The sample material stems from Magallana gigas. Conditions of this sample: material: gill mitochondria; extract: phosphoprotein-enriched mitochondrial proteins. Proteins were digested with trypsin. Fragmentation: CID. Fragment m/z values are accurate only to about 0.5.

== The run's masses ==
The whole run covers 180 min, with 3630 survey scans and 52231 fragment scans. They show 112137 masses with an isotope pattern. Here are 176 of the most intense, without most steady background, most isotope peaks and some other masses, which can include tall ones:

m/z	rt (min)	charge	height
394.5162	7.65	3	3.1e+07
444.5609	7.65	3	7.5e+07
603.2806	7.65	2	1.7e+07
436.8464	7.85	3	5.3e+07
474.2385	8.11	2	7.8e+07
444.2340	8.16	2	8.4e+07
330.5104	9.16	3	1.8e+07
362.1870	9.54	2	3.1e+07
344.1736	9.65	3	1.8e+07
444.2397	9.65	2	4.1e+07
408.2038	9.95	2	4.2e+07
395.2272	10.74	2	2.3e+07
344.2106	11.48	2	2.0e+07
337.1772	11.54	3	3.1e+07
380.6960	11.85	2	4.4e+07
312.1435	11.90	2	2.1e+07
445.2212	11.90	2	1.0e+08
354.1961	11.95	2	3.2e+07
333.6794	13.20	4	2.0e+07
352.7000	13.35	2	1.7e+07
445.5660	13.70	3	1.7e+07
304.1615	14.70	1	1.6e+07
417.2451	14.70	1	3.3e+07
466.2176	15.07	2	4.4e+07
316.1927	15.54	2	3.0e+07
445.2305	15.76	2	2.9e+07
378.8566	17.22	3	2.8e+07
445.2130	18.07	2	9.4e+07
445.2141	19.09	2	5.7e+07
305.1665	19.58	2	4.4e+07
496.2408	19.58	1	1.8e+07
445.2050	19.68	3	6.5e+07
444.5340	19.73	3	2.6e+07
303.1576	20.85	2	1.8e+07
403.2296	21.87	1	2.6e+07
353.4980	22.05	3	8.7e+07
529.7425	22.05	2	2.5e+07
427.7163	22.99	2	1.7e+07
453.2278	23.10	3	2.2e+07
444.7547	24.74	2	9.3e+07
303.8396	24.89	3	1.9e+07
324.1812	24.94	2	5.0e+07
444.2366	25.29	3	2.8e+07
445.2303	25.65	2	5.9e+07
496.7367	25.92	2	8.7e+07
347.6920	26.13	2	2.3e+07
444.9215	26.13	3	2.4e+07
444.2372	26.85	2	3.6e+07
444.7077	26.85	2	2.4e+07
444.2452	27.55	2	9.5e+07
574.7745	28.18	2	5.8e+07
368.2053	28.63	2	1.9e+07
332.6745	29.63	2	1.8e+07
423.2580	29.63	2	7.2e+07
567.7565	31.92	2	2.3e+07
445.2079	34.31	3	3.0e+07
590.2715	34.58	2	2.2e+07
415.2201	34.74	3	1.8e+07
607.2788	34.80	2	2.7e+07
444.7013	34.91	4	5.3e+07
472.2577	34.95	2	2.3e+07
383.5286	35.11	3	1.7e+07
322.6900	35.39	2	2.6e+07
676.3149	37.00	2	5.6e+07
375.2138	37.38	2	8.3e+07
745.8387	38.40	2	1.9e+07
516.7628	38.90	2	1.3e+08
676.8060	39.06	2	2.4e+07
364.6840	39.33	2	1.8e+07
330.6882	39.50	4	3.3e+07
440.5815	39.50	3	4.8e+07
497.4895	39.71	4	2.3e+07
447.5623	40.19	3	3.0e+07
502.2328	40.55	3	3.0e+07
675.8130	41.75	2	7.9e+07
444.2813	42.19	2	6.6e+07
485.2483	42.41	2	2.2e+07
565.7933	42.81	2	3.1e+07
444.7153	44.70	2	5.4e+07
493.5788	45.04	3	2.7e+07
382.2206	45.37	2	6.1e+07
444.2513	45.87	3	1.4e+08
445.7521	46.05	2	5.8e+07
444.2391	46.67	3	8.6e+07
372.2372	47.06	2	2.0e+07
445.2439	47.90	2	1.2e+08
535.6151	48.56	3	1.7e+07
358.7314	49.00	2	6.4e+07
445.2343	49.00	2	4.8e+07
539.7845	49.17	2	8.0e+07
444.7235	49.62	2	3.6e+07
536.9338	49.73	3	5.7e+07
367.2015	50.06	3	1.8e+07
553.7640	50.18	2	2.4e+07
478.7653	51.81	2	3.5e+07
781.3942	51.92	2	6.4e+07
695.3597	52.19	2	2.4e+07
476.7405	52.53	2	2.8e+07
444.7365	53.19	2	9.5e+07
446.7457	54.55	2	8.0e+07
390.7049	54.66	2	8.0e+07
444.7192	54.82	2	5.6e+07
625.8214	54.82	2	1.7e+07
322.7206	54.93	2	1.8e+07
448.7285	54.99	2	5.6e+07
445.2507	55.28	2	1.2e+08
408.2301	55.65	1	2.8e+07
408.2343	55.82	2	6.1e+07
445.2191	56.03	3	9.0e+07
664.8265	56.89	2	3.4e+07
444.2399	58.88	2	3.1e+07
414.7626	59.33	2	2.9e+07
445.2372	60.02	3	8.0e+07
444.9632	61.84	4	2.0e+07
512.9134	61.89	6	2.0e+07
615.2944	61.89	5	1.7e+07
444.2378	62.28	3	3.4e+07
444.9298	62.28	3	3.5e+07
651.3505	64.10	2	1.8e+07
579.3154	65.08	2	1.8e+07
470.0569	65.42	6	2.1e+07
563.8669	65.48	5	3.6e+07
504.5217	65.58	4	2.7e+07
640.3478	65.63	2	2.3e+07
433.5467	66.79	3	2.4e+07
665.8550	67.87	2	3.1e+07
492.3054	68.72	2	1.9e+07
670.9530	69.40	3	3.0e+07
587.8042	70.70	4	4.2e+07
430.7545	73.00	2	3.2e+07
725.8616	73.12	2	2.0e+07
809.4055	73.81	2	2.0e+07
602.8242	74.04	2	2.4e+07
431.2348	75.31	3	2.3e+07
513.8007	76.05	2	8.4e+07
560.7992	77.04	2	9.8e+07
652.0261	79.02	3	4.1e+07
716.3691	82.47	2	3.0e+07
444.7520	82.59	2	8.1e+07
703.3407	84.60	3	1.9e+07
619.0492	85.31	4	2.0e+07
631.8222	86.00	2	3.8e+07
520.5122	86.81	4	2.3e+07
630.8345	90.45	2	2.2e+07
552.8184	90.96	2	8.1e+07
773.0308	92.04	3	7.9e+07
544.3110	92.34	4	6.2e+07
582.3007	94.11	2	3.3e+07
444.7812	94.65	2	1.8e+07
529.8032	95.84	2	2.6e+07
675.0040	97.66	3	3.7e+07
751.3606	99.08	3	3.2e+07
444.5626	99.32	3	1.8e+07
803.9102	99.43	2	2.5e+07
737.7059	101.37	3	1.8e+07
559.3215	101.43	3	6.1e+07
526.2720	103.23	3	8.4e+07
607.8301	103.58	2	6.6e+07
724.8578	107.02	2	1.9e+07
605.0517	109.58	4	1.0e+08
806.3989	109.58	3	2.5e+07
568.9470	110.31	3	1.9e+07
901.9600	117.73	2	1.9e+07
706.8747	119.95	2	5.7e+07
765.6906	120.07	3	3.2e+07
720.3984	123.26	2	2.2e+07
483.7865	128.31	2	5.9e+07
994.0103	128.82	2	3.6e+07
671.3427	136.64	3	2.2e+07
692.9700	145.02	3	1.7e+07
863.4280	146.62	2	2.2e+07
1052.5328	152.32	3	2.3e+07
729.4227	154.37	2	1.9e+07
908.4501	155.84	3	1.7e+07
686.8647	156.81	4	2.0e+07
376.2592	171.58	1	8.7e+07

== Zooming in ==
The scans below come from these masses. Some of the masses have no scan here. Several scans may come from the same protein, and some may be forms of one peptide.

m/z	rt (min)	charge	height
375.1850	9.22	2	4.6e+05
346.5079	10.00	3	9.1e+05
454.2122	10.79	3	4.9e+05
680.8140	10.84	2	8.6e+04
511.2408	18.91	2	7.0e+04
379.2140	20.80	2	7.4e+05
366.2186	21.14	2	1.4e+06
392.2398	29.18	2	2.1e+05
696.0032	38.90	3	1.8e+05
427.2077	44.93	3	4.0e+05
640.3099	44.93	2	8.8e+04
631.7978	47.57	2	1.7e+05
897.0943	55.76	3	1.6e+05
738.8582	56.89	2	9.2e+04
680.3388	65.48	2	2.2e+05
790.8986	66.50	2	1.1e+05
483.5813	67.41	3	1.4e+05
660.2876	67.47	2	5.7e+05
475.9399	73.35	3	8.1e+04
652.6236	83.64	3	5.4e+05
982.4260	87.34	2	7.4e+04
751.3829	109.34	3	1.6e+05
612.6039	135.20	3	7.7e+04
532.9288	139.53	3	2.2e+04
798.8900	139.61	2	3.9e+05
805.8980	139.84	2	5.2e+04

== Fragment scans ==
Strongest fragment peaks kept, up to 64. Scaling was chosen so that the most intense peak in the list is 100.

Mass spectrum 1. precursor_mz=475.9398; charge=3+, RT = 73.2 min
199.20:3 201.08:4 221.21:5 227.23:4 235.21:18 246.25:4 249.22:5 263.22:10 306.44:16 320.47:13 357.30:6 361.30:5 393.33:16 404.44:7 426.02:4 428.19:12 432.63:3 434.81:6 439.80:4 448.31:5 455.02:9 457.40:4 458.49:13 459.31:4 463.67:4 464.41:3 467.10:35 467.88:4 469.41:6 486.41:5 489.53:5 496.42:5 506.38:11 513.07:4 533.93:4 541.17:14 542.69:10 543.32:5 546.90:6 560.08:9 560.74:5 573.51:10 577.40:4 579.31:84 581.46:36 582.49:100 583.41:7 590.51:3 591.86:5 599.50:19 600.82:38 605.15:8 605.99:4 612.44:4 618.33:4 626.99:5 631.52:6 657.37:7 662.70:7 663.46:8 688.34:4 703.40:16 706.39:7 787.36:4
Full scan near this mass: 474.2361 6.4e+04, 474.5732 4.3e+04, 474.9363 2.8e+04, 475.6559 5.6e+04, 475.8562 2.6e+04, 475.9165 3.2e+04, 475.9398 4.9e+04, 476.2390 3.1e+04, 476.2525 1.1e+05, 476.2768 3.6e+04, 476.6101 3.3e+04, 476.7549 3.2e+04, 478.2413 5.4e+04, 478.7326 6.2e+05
Peak annotations: y3 = 357.30 | y8^2 = 439.80 | y11^2 = 582.49 | b2 = 263.22 | b6 = 605.15 | b9^2 = 467.10 | y11-H2O^2 = 573.51 | a2 = 235.21 | b6 iso1 = 605.99
Best hit: YVATLGVEVHPLK (confidence 0.55)

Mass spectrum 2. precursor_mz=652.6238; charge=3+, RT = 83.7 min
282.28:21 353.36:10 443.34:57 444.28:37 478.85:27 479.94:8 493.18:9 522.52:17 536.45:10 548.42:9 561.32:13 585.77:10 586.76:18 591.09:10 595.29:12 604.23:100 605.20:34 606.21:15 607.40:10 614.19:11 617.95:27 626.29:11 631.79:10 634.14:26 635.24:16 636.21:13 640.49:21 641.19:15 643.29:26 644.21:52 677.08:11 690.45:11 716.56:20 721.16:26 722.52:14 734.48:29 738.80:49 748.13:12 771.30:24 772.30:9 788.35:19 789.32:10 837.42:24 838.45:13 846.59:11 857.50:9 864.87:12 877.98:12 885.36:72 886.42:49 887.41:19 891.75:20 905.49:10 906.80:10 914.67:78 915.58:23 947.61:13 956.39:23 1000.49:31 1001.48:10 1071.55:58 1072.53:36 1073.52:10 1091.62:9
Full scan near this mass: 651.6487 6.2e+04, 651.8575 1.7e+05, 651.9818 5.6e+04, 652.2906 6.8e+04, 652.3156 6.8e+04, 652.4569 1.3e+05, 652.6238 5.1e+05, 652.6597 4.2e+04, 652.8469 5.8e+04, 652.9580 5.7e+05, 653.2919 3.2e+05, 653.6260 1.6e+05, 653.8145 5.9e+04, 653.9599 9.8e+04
Peak annotations: none made
Best hit: no confident match

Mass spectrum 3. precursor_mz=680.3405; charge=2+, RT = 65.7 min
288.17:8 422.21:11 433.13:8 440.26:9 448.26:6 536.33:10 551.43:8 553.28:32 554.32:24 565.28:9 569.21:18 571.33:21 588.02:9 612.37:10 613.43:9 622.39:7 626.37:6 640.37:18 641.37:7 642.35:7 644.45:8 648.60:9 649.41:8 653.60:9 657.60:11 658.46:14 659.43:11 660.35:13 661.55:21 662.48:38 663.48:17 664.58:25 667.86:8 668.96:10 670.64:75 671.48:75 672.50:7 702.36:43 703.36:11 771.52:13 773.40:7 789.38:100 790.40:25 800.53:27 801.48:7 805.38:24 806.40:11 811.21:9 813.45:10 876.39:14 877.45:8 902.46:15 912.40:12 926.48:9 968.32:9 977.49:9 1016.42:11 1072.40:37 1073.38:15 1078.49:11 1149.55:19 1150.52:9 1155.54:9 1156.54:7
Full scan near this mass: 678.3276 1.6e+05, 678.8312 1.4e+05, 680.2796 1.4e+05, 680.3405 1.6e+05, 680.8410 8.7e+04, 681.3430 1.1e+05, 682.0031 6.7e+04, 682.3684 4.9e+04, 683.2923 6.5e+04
Peak annotations: y6 = 702.36 | y7 = 789.38 | y8 = 902.46 | y9 = 1016.42 | y10^2 = 565.28 | b5 = 571.33 | b6 = 658.46 | b4-H2O = 440.26 | b5-H2O = 553.28 | b6-H2O = 640.37 | p-H2O^2 = 671.48 | y6 iso1 = 703.36 | y7 iso1 = 790.40
Best hit: ETLNISPSVDER (confidence 0.90)

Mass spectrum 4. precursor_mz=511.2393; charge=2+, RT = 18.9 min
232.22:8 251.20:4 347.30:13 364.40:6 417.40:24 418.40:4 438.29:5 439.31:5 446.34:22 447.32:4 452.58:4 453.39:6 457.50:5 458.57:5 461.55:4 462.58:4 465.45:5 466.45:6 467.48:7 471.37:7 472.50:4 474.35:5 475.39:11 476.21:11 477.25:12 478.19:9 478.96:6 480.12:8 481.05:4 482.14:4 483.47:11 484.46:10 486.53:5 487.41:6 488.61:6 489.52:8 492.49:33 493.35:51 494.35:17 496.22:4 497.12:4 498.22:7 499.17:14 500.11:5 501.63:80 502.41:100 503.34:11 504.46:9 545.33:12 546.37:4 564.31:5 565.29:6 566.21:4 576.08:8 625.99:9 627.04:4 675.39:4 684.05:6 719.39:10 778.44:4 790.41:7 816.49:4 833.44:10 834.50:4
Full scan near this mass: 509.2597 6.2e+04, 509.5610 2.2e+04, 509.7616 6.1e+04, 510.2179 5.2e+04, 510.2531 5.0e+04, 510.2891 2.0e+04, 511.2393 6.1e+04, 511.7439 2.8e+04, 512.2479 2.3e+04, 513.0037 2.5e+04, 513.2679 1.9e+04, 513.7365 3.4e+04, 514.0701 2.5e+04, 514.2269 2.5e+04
Peak annotations: y2 = 232.22 | y3 = 347.30 | y4 = 446.34 | y5 = 545.33 | y6 = 719.39 | y7 = 833.44 | y7^2 = 417.40 | b4 = 477.25 | b6 = 675.39 | b7 = 790.41 | y7-NH3 = 816.49 | p-H2O^2 = 502.41 | y4 iso1 = 447.32 | y5 iso1 = 546.37 | y7 iso1 = 834.50
Best hit: STNC(+71.04)VVDGR (confidence 0.90)

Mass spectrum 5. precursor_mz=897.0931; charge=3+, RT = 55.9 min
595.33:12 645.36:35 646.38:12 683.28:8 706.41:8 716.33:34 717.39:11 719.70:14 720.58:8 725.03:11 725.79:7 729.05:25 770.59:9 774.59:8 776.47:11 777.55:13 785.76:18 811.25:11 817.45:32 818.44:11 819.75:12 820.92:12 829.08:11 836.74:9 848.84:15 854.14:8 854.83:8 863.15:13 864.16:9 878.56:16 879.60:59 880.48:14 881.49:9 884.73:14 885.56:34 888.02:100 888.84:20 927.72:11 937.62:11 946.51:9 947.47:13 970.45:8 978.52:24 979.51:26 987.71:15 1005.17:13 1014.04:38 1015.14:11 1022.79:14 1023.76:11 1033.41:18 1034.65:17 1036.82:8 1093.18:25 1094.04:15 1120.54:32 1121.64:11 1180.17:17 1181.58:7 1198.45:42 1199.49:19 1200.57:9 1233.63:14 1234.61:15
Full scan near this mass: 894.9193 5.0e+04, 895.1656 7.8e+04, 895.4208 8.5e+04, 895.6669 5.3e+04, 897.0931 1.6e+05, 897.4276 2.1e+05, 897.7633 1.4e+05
Peak annotations: y6 = 645.36 | y7 = 716.33 | y8 = 817.45 | y9 = 946.51 | y10 = 1033.41 | y11 = 1120.54 | y12 = 1233.63 | y21^2 = 1093.18 | y22^2 = 1180.17 | b19^2 = 987.71 | b20-H2O^2 = 1014.04 | b14^2 or y21^3 = 729.05 | y6 iso1 = 646.38 | y7 iso1 = 717.39 | y8 iso1 = 818.44 | y11 iso1 = 1121.64
Best hit: AGTTC(+71.04)NNAETTHAILSSETAPNSTVK (confidence 0.85)

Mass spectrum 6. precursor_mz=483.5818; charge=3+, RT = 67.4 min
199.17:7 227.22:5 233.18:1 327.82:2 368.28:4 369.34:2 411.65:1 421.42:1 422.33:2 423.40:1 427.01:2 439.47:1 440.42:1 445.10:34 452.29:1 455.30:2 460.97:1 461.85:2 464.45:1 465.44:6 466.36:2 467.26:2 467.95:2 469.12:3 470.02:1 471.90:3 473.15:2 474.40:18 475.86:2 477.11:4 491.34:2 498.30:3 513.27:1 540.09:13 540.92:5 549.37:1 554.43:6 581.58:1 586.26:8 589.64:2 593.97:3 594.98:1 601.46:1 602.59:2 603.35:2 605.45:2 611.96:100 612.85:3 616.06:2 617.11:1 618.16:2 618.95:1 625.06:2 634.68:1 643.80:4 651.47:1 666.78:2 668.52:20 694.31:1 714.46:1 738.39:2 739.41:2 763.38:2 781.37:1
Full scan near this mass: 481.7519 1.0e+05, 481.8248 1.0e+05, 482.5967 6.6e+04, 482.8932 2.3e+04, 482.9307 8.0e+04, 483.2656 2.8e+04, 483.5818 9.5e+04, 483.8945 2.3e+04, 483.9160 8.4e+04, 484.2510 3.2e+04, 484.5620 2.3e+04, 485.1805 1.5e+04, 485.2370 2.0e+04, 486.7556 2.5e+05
Peak annotations: y9^2 = 554.43 | y10^2 = 611.96 | y11^2 = 668.52 | b2 = 227.22 | y4-NH3 = 474.40 | a2 = 199.17
Best hit: ILDMKDEIETNK (confidence 0.99)

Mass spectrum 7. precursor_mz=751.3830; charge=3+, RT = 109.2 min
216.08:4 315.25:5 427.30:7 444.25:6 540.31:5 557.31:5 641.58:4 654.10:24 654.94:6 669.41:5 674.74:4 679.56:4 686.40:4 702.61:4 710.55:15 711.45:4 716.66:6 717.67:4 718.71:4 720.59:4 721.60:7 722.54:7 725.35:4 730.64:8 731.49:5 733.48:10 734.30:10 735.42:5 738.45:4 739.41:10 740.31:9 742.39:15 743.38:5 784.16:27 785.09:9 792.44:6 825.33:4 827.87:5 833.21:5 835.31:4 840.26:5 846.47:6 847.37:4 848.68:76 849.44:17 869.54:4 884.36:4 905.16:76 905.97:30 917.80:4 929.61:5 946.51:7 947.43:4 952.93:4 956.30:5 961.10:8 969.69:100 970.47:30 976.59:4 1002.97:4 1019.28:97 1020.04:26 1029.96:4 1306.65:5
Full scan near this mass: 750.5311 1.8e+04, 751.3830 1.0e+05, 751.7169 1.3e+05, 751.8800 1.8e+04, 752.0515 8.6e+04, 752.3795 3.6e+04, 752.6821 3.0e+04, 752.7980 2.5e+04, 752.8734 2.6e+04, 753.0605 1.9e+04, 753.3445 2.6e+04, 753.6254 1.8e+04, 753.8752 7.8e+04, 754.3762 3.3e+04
Peak annotations: y7 = 846.47 | y11 = 1306.65 | y11^2 = 654.10 | y12^2 = 710.55 | y13^2 = 784.16 | y14^2 = 848.68 | y15^2 = 905.16 | y16^2 = 969.69 | y17^2 = 1019.28 | b2 = 216.08 | b3 = 315.25 | b4 = 444.25 | b5 = 557.31 | b6 = 686.40 | b8 = 946.51 | b5-NH3 = 540.31 | y7 iso1 = 847.37
Best hit: TNVEIEFLPVYTPSEEEKK (confidence 0.99)

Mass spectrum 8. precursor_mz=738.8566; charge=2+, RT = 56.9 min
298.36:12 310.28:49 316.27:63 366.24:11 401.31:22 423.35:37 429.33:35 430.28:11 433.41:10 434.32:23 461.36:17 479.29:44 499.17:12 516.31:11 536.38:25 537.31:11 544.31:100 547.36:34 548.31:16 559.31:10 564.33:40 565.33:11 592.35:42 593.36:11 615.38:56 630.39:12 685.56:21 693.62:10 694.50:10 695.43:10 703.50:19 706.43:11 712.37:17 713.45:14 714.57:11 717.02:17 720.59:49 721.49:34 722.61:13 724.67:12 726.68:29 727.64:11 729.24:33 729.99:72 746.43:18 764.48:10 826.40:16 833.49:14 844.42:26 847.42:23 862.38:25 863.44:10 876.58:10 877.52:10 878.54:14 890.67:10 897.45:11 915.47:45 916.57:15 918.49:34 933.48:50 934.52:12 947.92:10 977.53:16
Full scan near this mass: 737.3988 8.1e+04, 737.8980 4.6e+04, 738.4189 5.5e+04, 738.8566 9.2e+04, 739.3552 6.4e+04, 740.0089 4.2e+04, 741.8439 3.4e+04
Peak annotations: y5 = 544.31 | y6 = 615.38 | y7 = 746.43 | y8 = 847.42 | y9 = 918.49 | b6 = 559.31 | b7 = 630.39 | b9 = 862.38 | b10 = 933.48 | b9-H2O = 844.42 | b10-H2O = 915.47 | p-H2O^2 = 729.99 | b9 iso1 = 863.44 | b10-H2O iso1 = 916.57 | b10 iso1 = 934.52
Best hit: TAADTVATMAPGNTR (confidence 0.90)

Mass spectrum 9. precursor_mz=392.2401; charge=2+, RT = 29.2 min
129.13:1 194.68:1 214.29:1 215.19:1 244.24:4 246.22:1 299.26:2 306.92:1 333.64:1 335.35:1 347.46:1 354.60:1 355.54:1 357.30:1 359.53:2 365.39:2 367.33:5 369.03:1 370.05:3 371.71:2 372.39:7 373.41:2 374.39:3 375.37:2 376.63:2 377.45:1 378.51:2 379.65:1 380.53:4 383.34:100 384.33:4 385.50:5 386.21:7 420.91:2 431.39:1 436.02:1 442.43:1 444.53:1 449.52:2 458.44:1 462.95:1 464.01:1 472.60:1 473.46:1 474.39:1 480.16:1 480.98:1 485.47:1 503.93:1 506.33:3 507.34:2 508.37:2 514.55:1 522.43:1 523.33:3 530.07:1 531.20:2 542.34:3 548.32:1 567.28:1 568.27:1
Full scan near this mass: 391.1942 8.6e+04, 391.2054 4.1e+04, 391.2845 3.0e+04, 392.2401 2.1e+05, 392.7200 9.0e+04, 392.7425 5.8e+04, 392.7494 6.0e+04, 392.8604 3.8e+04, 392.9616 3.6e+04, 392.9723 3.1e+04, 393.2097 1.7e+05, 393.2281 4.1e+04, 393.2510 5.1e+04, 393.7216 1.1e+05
Peak annotations: y2 = 244.24 | y3 = 372.39 | y5 = 542.34 | b5-NH3 = 523.33 | p-H2O^2 = 383.34 | y3 iso1 = 373.41
Best hit: QLGLQPK (confidence 0.85)

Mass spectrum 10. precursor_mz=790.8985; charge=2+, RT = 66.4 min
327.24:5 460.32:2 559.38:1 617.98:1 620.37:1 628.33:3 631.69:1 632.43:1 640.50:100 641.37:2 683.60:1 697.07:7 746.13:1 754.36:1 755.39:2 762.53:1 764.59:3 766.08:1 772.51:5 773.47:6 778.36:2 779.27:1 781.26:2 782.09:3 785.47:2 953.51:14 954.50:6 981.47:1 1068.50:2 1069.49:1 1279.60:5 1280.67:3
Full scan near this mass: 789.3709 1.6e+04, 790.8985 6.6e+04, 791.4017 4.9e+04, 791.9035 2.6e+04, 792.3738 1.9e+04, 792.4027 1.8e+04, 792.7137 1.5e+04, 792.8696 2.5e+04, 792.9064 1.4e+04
Peak annotations: y4 = 460.32 | y5 = 559.38 | y9 = 953.51 | y12 = 1279.60 | y12^2 = 640.50 | y13^2 = 697.07 | b6 = 628.33 | b8-H2O = 778.36 | p-H2O^2 = 782.09 | y9 iso1 = 954.50 | y12 iso1 = 1280.67
Best hit: STIPNDPAPEVVEGR (confidence 0.99)

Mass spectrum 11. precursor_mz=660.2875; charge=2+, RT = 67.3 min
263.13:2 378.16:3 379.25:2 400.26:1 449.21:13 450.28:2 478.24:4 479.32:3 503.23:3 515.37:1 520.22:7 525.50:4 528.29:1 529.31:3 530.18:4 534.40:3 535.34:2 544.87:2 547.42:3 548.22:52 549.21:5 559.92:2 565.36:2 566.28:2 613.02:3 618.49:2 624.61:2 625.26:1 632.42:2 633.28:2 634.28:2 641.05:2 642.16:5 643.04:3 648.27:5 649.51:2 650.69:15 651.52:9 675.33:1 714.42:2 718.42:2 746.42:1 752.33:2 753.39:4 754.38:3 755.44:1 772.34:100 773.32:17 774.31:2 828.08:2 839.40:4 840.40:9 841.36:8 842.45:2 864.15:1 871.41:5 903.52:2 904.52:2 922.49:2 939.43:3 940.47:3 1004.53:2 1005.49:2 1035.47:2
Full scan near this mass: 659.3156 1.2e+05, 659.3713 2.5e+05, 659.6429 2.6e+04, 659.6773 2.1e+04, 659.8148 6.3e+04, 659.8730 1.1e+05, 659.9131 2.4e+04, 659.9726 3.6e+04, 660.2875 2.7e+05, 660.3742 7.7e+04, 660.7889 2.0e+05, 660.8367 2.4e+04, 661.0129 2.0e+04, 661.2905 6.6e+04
Peak annotations: none made
Best hit: unknown

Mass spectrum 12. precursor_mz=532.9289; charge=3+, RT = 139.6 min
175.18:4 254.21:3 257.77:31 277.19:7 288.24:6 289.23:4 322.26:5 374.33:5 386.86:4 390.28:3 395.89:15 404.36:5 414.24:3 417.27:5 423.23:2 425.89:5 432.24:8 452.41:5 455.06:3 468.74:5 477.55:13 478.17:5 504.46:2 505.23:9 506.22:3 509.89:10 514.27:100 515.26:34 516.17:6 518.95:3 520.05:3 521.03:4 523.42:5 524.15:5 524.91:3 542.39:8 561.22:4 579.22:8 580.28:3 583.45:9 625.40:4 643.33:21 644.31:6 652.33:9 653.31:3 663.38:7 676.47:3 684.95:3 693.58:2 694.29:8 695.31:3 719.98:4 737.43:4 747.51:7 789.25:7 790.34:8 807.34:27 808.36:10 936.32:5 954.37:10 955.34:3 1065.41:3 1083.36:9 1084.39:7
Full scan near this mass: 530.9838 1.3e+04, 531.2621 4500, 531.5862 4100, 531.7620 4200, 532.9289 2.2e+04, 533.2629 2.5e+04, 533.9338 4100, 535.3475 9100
Peak annotations: y1 = 175.18 | y2 = 288.24 | y3 = 417.27 | y4 = 514.27 | y4^2 = 257.77 | y5 = 643.33 | y6 = 790.34 | y6^2 = 395.89 | y7^2 = 452.41 | y8^2 = 509.89 | y9^2 = 583.45 | y10^2 = 663.38 | y11^2 = 719.98 | b4 = 432.24 | b5 = 579.22 | b6 = 694.29 | b7 = 807.34 | b8 = 954.37 | b8^2 = 477.55 | b9 = 1083.36 | b9^2 = 542.39 | y5-H2O = 625.40 | b3-H2O = 254.21 | b4-H2O = 414.24 | b5-H2O = 561.22 | b9-H2O = 1065.41 | y4 iso1 = 515.26 | b5 iso1 = 580.28 | y5 iso1 = 644.31 | b6 iso1 = 695.31 | b7 iso1 = 808.36 | b8 iso1 = 955.34 | b9 iso1 = 1084.39
Best hit: GTLC(+57.02)FDLFEPEIR (confidence 0.99)

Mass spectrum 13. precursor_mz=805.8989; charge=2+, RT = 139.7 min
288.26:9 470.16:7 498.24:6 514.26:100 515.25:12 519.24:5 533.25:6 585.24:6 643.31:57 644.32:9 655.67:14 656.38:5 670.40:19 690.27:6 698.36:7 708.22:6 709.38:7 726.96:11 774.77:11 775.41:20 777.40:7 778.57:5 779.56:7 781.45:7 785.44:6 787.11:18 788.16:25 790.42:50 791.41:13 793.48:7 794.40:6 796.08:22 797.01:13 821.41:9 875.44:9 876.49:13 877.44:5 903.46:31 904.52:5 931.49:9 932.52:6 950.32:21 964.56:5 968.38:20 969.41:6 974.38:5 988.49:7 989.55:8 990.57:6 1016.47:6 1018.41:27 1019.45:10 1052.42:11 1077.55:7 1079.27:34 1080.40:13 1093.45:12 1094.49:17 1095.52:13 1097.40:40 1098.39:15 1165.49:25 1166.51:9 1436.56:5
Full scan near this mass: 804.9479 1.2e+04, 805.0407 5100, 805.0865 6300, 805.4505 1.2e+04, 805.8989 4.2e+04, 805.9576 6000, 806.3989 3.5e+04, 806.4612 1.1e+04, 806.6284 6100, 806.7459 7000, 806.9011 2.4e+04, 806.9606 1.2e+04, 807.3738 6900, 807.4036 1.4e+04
Relative to scan 12, the neutral mass is about 14.02 Da heavier. Shared peaks include that scan's y2, y4, y5 and y6. Shifted by that mass, divided by the ion's charge: scan 12's b6 to 708.22, b7 to 821.41, b8 to 968.38, b9 to 1097.40, y10^2 to 670.40.
Peak annotations: y2 = 288.26 | y4 = 514.26 | y5 = 643.31 | y6 = 790.42 | y7 = 903.46 | y8 = 1018.41 | y9 = 1165.49 | y10^2 = 670.40 | y11^2 = 726.96 | y12^2 = 777.40 | b6 = 708.22 | b7 = 821.41 | b8 = 968.38 | b9 = 1097.40 | b12 = 1436.56 | b6-H2O = 690.27 | b8-H2O = 950.32 | y4 iso1 = 515.25 | y5 iso1 = 644.32 | y6 iso1 = 791.41 | y7 iso1 = 904.52 | b8 iso1 = 969.41 | y8 iso1 = 1019.45 | b9 iso1 = 1098.39 | y9 iso1 = 1166.51
Best hit: GTLC(+71.04)FDLFEPEIR (confidence 0.90)

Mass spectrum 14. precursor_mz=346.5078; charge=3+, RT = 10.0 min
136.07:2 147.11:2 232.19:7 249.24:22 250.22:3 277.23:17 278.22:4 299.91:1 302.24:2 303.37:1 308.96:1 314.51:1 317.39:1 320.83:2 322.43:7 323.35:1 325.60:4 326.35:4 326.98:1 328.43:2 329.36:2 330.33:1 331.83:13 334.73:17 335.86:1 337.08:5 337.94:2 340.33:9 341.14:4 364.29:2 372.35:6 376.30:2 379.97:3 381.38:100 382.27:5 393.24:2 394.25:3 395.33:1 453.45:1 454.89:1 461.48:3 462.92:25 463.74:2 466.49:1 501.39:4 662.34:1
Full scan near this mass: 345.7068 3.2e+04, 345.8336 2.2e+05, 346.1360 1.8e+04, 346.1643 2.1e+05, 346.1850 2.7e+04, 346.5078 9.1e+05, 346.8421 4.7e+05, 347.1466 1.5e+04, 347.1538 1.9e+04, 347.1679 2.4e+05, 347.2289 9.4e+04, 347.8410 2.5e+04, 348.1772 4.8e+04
Peak annotations: y6^2 = 331.83 | y7^2 = 381.38 | y8^2 = 462.92 | b2 = 277.23 | a2 = 249.24 | immonium Y = 136.07
Best hit: LYVGSM(+15.99)HSK (confidence 0.35); alternatively KMDGNPTFK (confidence 0.30)
Different peptides fit this precursor.

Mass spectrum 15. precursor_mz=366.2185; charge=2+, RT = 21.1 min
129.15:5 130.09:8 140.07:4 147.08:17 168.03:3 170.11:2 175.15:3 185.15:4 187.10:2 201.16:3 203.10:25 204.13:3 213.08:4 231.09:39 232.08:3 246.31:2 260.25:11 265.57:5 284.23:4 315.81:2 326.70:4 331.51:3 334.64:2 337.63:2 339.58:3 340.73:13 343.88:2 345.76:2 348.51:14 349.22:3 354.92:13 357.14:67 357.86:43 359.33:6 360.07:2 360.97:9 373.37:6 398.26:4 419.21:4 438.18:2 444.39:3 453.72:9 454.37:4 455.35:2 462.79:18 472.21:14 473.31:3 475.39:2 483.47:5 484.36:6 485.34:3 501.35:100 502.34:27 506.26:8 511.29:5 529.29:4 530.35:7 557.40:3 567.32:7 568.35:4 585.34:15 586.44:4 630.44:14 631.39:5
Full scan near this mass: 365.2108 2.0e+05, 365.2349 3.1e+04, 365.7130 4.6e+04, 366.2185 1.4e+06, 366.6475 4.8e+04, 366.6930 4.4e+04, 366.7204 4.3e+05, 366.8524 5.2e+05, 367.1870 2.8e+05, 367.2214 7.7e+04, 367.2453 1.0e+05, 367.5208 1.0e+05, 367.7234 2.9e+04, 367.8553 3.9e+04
Peak annotations: y1 = 147.08 | y3 = 359.33 | b2 = 203.10 | b6 = 585.34 | y1-H2O = 129.15 | y1-NH3 = 130.09 | b2-H2O = 185.15 | b6-H2O = 567.32 | a2 = 175.15 | y2 or b3 = 260.25 | b5 or y4 = 472.21 | p-H2O^2 = 357.14 | b6 iso1 = 586.44
Best hit: DSGIVIK (confidence 0.90)

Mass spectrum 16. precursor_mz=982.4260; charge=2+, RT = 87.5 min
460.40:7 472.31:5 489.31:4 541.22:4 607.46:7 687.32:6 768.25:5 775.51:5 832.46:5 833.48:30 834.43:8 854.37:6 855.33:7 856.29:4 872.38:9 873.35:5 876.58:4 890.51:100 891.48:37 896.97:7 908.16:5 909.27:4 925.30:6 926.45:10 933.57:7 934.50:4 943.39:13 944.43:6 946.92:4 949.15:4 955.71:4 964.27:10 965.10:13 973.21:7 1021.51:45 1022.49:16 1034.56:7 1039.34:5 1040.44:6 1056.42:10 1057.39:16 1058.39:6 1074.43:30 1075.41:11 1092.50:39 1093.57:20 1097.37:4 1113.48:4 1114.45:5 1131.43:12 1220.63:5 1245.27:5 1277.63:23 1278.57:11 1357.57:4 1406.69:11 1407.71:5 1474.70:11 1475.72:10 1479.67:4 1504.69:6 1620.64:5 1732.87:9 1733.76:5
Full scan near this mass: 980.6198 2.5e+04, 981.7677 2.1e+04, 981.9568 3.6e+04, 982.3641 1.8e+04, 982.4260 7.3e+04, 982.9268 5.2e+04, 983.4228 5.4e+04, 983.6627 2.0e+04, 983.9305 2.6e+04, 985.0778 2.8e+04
Peak annotations: y4 = 460.40 | y5 = 607.46 | y7 = 833.48 | y8 = 890.51 | y9 = 1021.51 | y10 = 1092.50 | y11 = 1220.63 | y12 = 1277.63 | y13 = 1406.69 | y15^2 = 832.46 | y16^2 = 896.97 | b6 = 687.32 | b8 = 872.38 | b9 = 943.39 | b10 = 1074.43 | b11 = 1131.43 | b13 = 1357.57 | b14 = 1504.69 | b16 = 1732.87 | b5-NH3 = 541.22 | b8-H2O = 854.37 | b8-NH3 = 855.33 | b9-NH3 = 926.45 | b10-H2O = 1056.42 | b10-NH3 = 1057.39 | b11-H2O = 1113.48 | b11-NH3 = 1114.45 | y7 iso1 = 834.43 | b8-NH3 iso1 = 856.29 | y8 iso1 = 891.48 | b9 iso1 = 944.43 | y9 iso1 = 1022.49 | b10-NH3 iso1 = 1058.39 | b10 iso1 = 1075.41 | y10 iso1 = 1093.57 | y12 iso1 = 1278.57 | y13 iso1 = 1407.71 | b16 iso1 = 1733.76
Best hit: GNEEQEGQAMGPEFDIGR (confidence 0.99)

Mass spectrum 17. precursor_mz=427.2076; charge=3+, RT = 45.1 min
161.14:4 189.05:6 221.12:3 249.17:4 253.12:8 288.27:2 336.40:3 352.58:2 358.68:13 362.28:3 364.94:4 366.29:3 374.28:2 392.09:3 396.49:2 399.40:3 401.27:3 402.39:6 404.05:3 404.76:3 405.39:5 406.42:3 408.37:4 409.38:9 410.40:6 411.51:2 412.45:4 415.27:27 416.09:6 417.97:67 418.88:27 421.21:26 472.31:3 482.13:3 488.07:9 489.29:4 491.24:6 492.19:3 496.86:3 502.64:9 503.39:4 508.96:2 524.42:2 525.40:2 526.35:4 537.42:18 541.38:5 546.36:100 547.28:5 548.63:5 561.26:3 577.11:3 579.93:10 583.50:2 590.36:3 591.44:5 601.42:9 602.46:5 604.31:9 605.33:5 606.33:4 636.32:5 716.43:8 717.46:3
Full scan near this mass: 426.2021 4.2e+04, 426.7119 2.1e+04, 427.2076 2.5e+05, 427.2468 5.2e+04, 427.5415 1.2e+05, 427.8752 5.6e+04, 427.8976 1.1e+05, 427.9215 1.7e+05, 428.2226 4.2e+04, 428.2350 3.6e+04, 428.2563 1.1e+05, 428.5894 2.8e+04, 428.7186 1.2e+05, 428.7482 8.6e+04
Peak annotations: y2 = 288.27 | y5 = 591.44 | y8^2 = 502.64 | y9^2 = 546.36 | b2 = 189.05 | y9-H2O^2 = 537.42 | y9-H2O^3 = 358.68
Best hit: GMSYLHSSEIR (confidence 0.98)

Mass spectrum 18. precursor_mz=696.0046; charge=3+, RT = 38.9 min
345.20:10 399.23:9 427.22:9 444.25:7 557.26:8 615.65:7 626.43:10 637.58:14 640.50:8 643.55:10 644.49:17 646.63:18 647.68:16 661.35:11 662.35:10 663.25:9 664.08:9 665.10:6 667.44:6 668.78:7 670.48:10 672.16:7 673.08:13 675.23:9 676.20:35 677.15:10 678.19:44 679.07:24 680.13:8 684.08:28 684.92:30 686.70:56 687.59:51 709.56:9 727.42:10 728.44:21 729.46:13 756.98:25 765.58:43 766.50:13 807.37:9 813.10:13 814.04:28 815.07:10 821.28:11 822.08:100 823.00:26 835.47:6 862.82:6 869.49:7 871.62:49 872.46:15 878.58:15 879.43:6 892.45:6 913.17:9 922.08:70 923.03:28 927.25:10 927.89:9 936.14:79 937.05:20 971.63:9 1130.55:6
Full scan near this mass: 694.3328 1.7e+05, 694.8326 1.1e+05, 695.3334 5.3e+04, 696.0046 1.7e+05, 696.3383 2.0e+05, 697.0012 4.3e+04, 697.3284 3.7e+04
Peak annotations: y7 = 807.37 | y11^2 = 644.49 | y13^2 = 765.58 | y14^2 = 822.08 | y15^2 = 871.62 | y16^2 = 936.14 | b3 = 345.20 | b4 = 444.25 | b5 = 557.26 | b6 = 670.48 | b11^2 = 640.50 | b12^2 = 684.08 | b4-NH3 = 427.22
Best hit: TNEVLLEHTNQSQNTETK (confidence 0.90)

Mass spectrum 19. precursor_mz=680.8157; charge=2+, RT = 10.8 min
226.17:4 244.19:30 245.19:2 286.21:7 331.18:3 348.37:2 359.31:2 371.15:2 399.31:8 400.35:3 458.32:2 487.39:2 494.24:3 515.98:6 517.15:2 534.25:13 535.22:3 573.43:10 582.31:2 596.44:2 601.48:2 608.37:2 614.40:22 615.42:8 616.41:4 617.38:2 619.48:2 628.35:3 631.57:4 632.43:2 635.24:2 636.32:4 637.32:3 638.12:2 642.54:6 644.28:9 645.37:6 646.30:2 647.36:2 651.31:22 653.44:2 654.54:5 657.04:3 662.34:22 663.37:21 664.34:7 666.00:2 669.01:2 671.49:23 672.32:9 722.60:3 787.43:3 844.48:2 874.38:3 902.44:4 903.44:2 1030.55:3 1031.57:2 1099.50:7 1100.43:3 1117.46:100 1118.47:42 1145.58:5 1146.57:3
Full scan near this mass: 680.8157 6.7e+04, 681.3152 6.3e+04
Peak annotations: y2 = 244.19 | y3 = 359.31 | y9 = 1030.55 | y9^2 = 515.98 | y10 = 1145.58 | y10^2 = 573.43 | b3 = 331.18 | b8 = 874.38 | b10 = 1117.46 | y2-H2O = 226.17 | b4-NH3 = 371.15 | b10-H2O = 1099.50 | p-H2O^2 = 671.49 | y9 iso1 = 1031.57 | b10 iso1 = 1118.47 | y10 iso1 = 1146.57
Best hit: SQN(+0.98)GEEVEKDPK (confidence 0.98)

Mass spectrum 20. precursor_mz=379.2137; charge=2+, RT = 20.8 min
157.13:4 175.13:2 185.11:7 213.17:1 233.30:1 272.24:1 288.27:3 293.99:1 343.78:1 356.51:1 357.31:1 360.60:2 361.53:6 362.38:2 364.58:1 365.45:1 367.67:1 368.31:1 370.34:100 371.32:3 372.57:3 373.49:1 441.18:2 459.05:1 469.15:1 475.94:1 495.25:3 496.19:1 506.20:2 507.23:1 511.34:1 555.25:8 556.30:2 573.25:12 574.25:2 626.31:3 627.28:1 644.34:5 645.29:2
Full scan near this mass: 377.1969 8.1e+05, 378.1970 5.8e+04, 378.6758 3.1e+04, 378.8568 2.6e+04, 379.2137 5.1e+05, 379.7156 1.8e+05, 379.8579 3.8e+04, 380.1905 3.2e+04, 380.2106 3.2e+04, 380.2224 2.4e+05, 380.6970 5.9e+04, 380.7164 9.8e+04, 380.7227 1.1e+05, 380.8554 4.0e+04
Peak annotations: y5 = 573.25 | y6 = 644.34 | b2 = 185.11 | y5-H2O = 555.25 | y6-H2O = 626.31 | p-H2O^2 = 370.34 | y5 iso1 = 574.25 | y6 iso1 = 645.29
Best hit: LADPVSR (confidence 0.75)

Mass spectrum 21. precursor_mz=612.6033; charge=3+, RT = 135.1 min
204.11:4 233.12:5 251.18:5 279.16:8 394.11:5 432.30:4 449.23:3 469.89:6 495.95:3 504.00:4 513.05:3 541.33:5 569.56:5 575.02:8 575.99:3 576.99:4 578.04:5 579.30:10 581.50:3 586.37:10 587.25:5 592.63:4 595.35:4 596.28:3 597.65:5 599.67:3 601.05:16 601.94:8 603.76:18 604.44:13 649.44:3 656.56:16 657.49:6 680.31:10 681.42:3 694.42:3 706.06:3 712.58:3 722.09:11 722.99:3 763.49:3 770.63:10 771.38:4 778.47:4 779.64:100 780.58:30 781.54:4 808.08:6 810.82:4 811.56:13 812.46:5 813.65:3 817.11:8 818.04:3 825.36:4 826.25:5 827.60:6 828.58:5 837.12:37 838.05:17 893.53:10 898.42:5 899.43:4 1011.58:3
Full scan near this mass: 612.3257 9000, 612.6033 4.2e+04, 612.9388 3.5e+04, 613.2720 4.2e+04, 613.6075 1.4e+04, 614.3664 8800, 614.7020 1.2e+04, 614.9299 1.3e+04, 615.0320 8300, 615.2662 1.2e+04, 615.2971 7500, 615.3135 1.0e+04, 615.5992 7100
Peak annotations: y2 = 204.11 | y4 = 432.30 | y5 = 579.30 | y6 = 680.31 | y7 = 811.56 | y8 = 898.42 | y9 = 1011.58 | y10^2 = 575.02 | y11^2 = 656.56 | y12^2 = 722.09 | y13^2 = 779.64 | y14^2 = 837.12 | b2 = 279.16 | b3 = 394.11 | b6 = 825.36 | a2 = 251.18 | y6 iso1 = 681.42 | y7 iso1 = 812.46 | y8 iso1 = 899.43
Best hit: YDDMYHLSMTFIDGK (confidence 0.99)

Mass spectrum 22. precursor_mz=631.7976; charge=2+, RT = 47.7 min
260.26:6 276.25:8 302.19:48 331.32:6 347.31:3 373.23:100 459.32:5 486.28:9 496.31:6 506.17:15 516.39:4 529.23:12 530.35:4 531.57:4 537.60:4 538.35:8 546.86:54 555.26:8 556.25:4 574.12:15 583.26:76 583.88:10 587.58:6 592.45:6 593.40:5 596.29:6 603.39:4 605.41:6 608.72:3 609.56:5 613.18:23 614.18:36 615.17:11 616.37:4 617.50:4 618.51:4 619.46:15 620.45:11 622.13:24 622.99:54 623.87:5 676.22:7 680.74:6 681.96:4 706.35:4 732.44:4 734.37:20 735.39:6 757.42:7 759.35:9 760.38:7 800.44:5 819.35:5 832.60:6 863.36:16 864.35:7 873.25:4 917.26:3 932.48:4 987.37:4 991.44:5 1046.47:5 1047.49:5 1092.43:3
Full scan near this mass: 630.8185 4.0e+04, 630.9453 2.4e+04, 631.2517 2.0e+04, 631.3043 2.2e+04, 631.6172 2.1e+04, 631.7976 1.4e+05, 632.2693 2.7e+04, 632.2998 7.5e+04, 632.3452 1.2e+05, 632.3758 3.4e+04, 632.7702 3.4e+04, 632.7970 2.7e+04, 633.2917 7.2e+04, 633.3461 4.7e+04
Peak annotations: y2 = 276.25 | y4 = 506.17 | y5 = 619.46 | y6 = 734.37 | y7 = 863.36 | y8 = 991.44 | y9 = 1092.43 | y9^2 = 546.86 | b5 = 529.23 | b7 = 757.42 | b9 = 987.37 | y3-H2O = 373.23 | p-H2O^2 = 622.99 | b5 iso1 = 530.35 | y6 iso1 = 735.39 | y7 iso1 = 864.35
Best hit: GITQEDIDDTR (confidence 0.99)

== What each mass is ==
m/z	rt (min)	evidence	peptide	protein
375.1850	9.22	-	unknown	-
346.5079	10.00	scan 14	LYVGSM(+15.99)HSK (only a guess)	ATPase subunit 6 (Q9T7K7), if the peptide is right
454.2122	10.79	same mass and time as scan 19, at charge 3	SQN(+0.98)GEEVEKDPK	Signal peptidase complex subunit 2 (A0A8W8ITS6)
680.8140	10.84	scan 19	SQN(+0.98)GEEVEKDPK	Signal peptidase complex subunit 2 (A0A8W8ITS6)
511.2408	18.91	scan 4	STNC(+71.04)VVDGR	Guanylate cyclase (K1QPS4)
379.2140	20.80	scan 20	LADPVSR (uncertain)	-
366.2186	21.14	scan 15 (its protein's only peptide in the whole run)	DSGIVIK	B box-type domain-containing protein (A0A8W8IX09) (rests on one peptide)
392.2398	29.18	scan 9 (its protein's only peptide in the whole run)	QLGLQPK	Carboxypeptidase Q (A0A8W8HW00) (rests on one peptide)
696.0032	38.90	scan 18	TNEVLLEHTNQSQNTETK	G-protein coupled receptors family 1 profile domain-containing protein (A0A8W8LN20)
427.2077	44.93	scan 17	GMSYLHSSEIR	Guanylate cyclase (K1QPS4)
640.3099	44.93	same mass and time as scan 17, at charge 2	GMSYLHSSEIR	Guanylate cyclase (K1QPS4)
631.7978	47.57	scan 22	GITQEDIDDTR	Protein phosphatase 1 regulatory inhibitor subunit 16B (A0A8W8JN53)
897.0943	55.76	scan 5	AGTTC(+71.04)NNAETTHAILSSETAPNSTVK	Uncharacterized protein (K1PK76)
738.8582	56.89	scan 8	TAADTVATMAPGNTR	TMC domain-containing protein (A0A8W8MG32)
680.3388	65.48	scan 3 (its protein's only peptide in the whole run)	ETLNISPSVDER	Transporter (K1P775) (rests on one peptide)
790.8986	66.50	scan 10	STIPNDPAPEVVEGR	Uncharacterized protein (A0A8W8LR63)
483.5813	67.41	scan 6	ILDMKDEIETNK	Protein phosphatase 1 regulatory inhibitor subunit 16B (A0A8W8JN53)
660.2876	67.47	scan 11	unknown	-
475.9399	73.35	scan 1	YVATLGVEVHPLK (uncertain)	GTP-binding nuclear protein (K1R5V4), if the peptide is right
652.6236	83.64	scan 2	unknown	-
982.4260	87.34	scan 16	GNEEQEGQAMGPEFDIGR	TMC domain-containing protein (A0A8W8MG32)
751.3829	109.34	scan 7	TNVEIEFLPVYTPSEEEKK	Sulfhydryl light chain (A0A8W8KB97)
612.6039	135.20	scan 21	YDDMYHLSMTFIDGK	Signal peptidase complex subunit 2 (A0A8W8ITS6)
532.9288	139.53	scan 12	GTLC(+57.02)FDLFEPEIR	Signal peptidase complex subunit 2 (A0A8W8ITS6)
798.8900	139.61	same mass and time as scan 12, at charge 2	GTLC(+57.02)FDLFEPEIR	Signal peptidase complex subunit 2 (A0A8W8ITS6)
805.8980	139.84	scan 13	GTLC(+71.04)FDLFEPEIR	Signal peptidase complex subunit 2 (A0A8W8ITS6)

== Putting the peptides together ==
- Scans 4 and 17: 2 peptides of Guanylate cyclase (CGI_10024000, K1QPS4, Magallana gigas). These scans cover residues 620-630 and 637-645 of its 1060 residues.
- Scans 6 and 22: 2 peptides of Protein phosphatase 1 regulatory inhibitor subunit 16B (A0A8W8JN53, Magallana gigas). These scans cover residues 197-207 and 317-328 of its 712 residues.
- Scans 8 and 16: 2 peptides of TMC domain-containing protein (A0A8W8MG32, Magallana gigas). These scans cover residues 568-585 and 803-817 of its 826 residues.
- Scans 12, 13, 19 and 21: 3 peptides of Signal peptidase complex subunit 2 (A0A8W8ITS6, Magallana gigas). These scans cover residues 3-14, 142-156 and 177-189 of its 202 residues.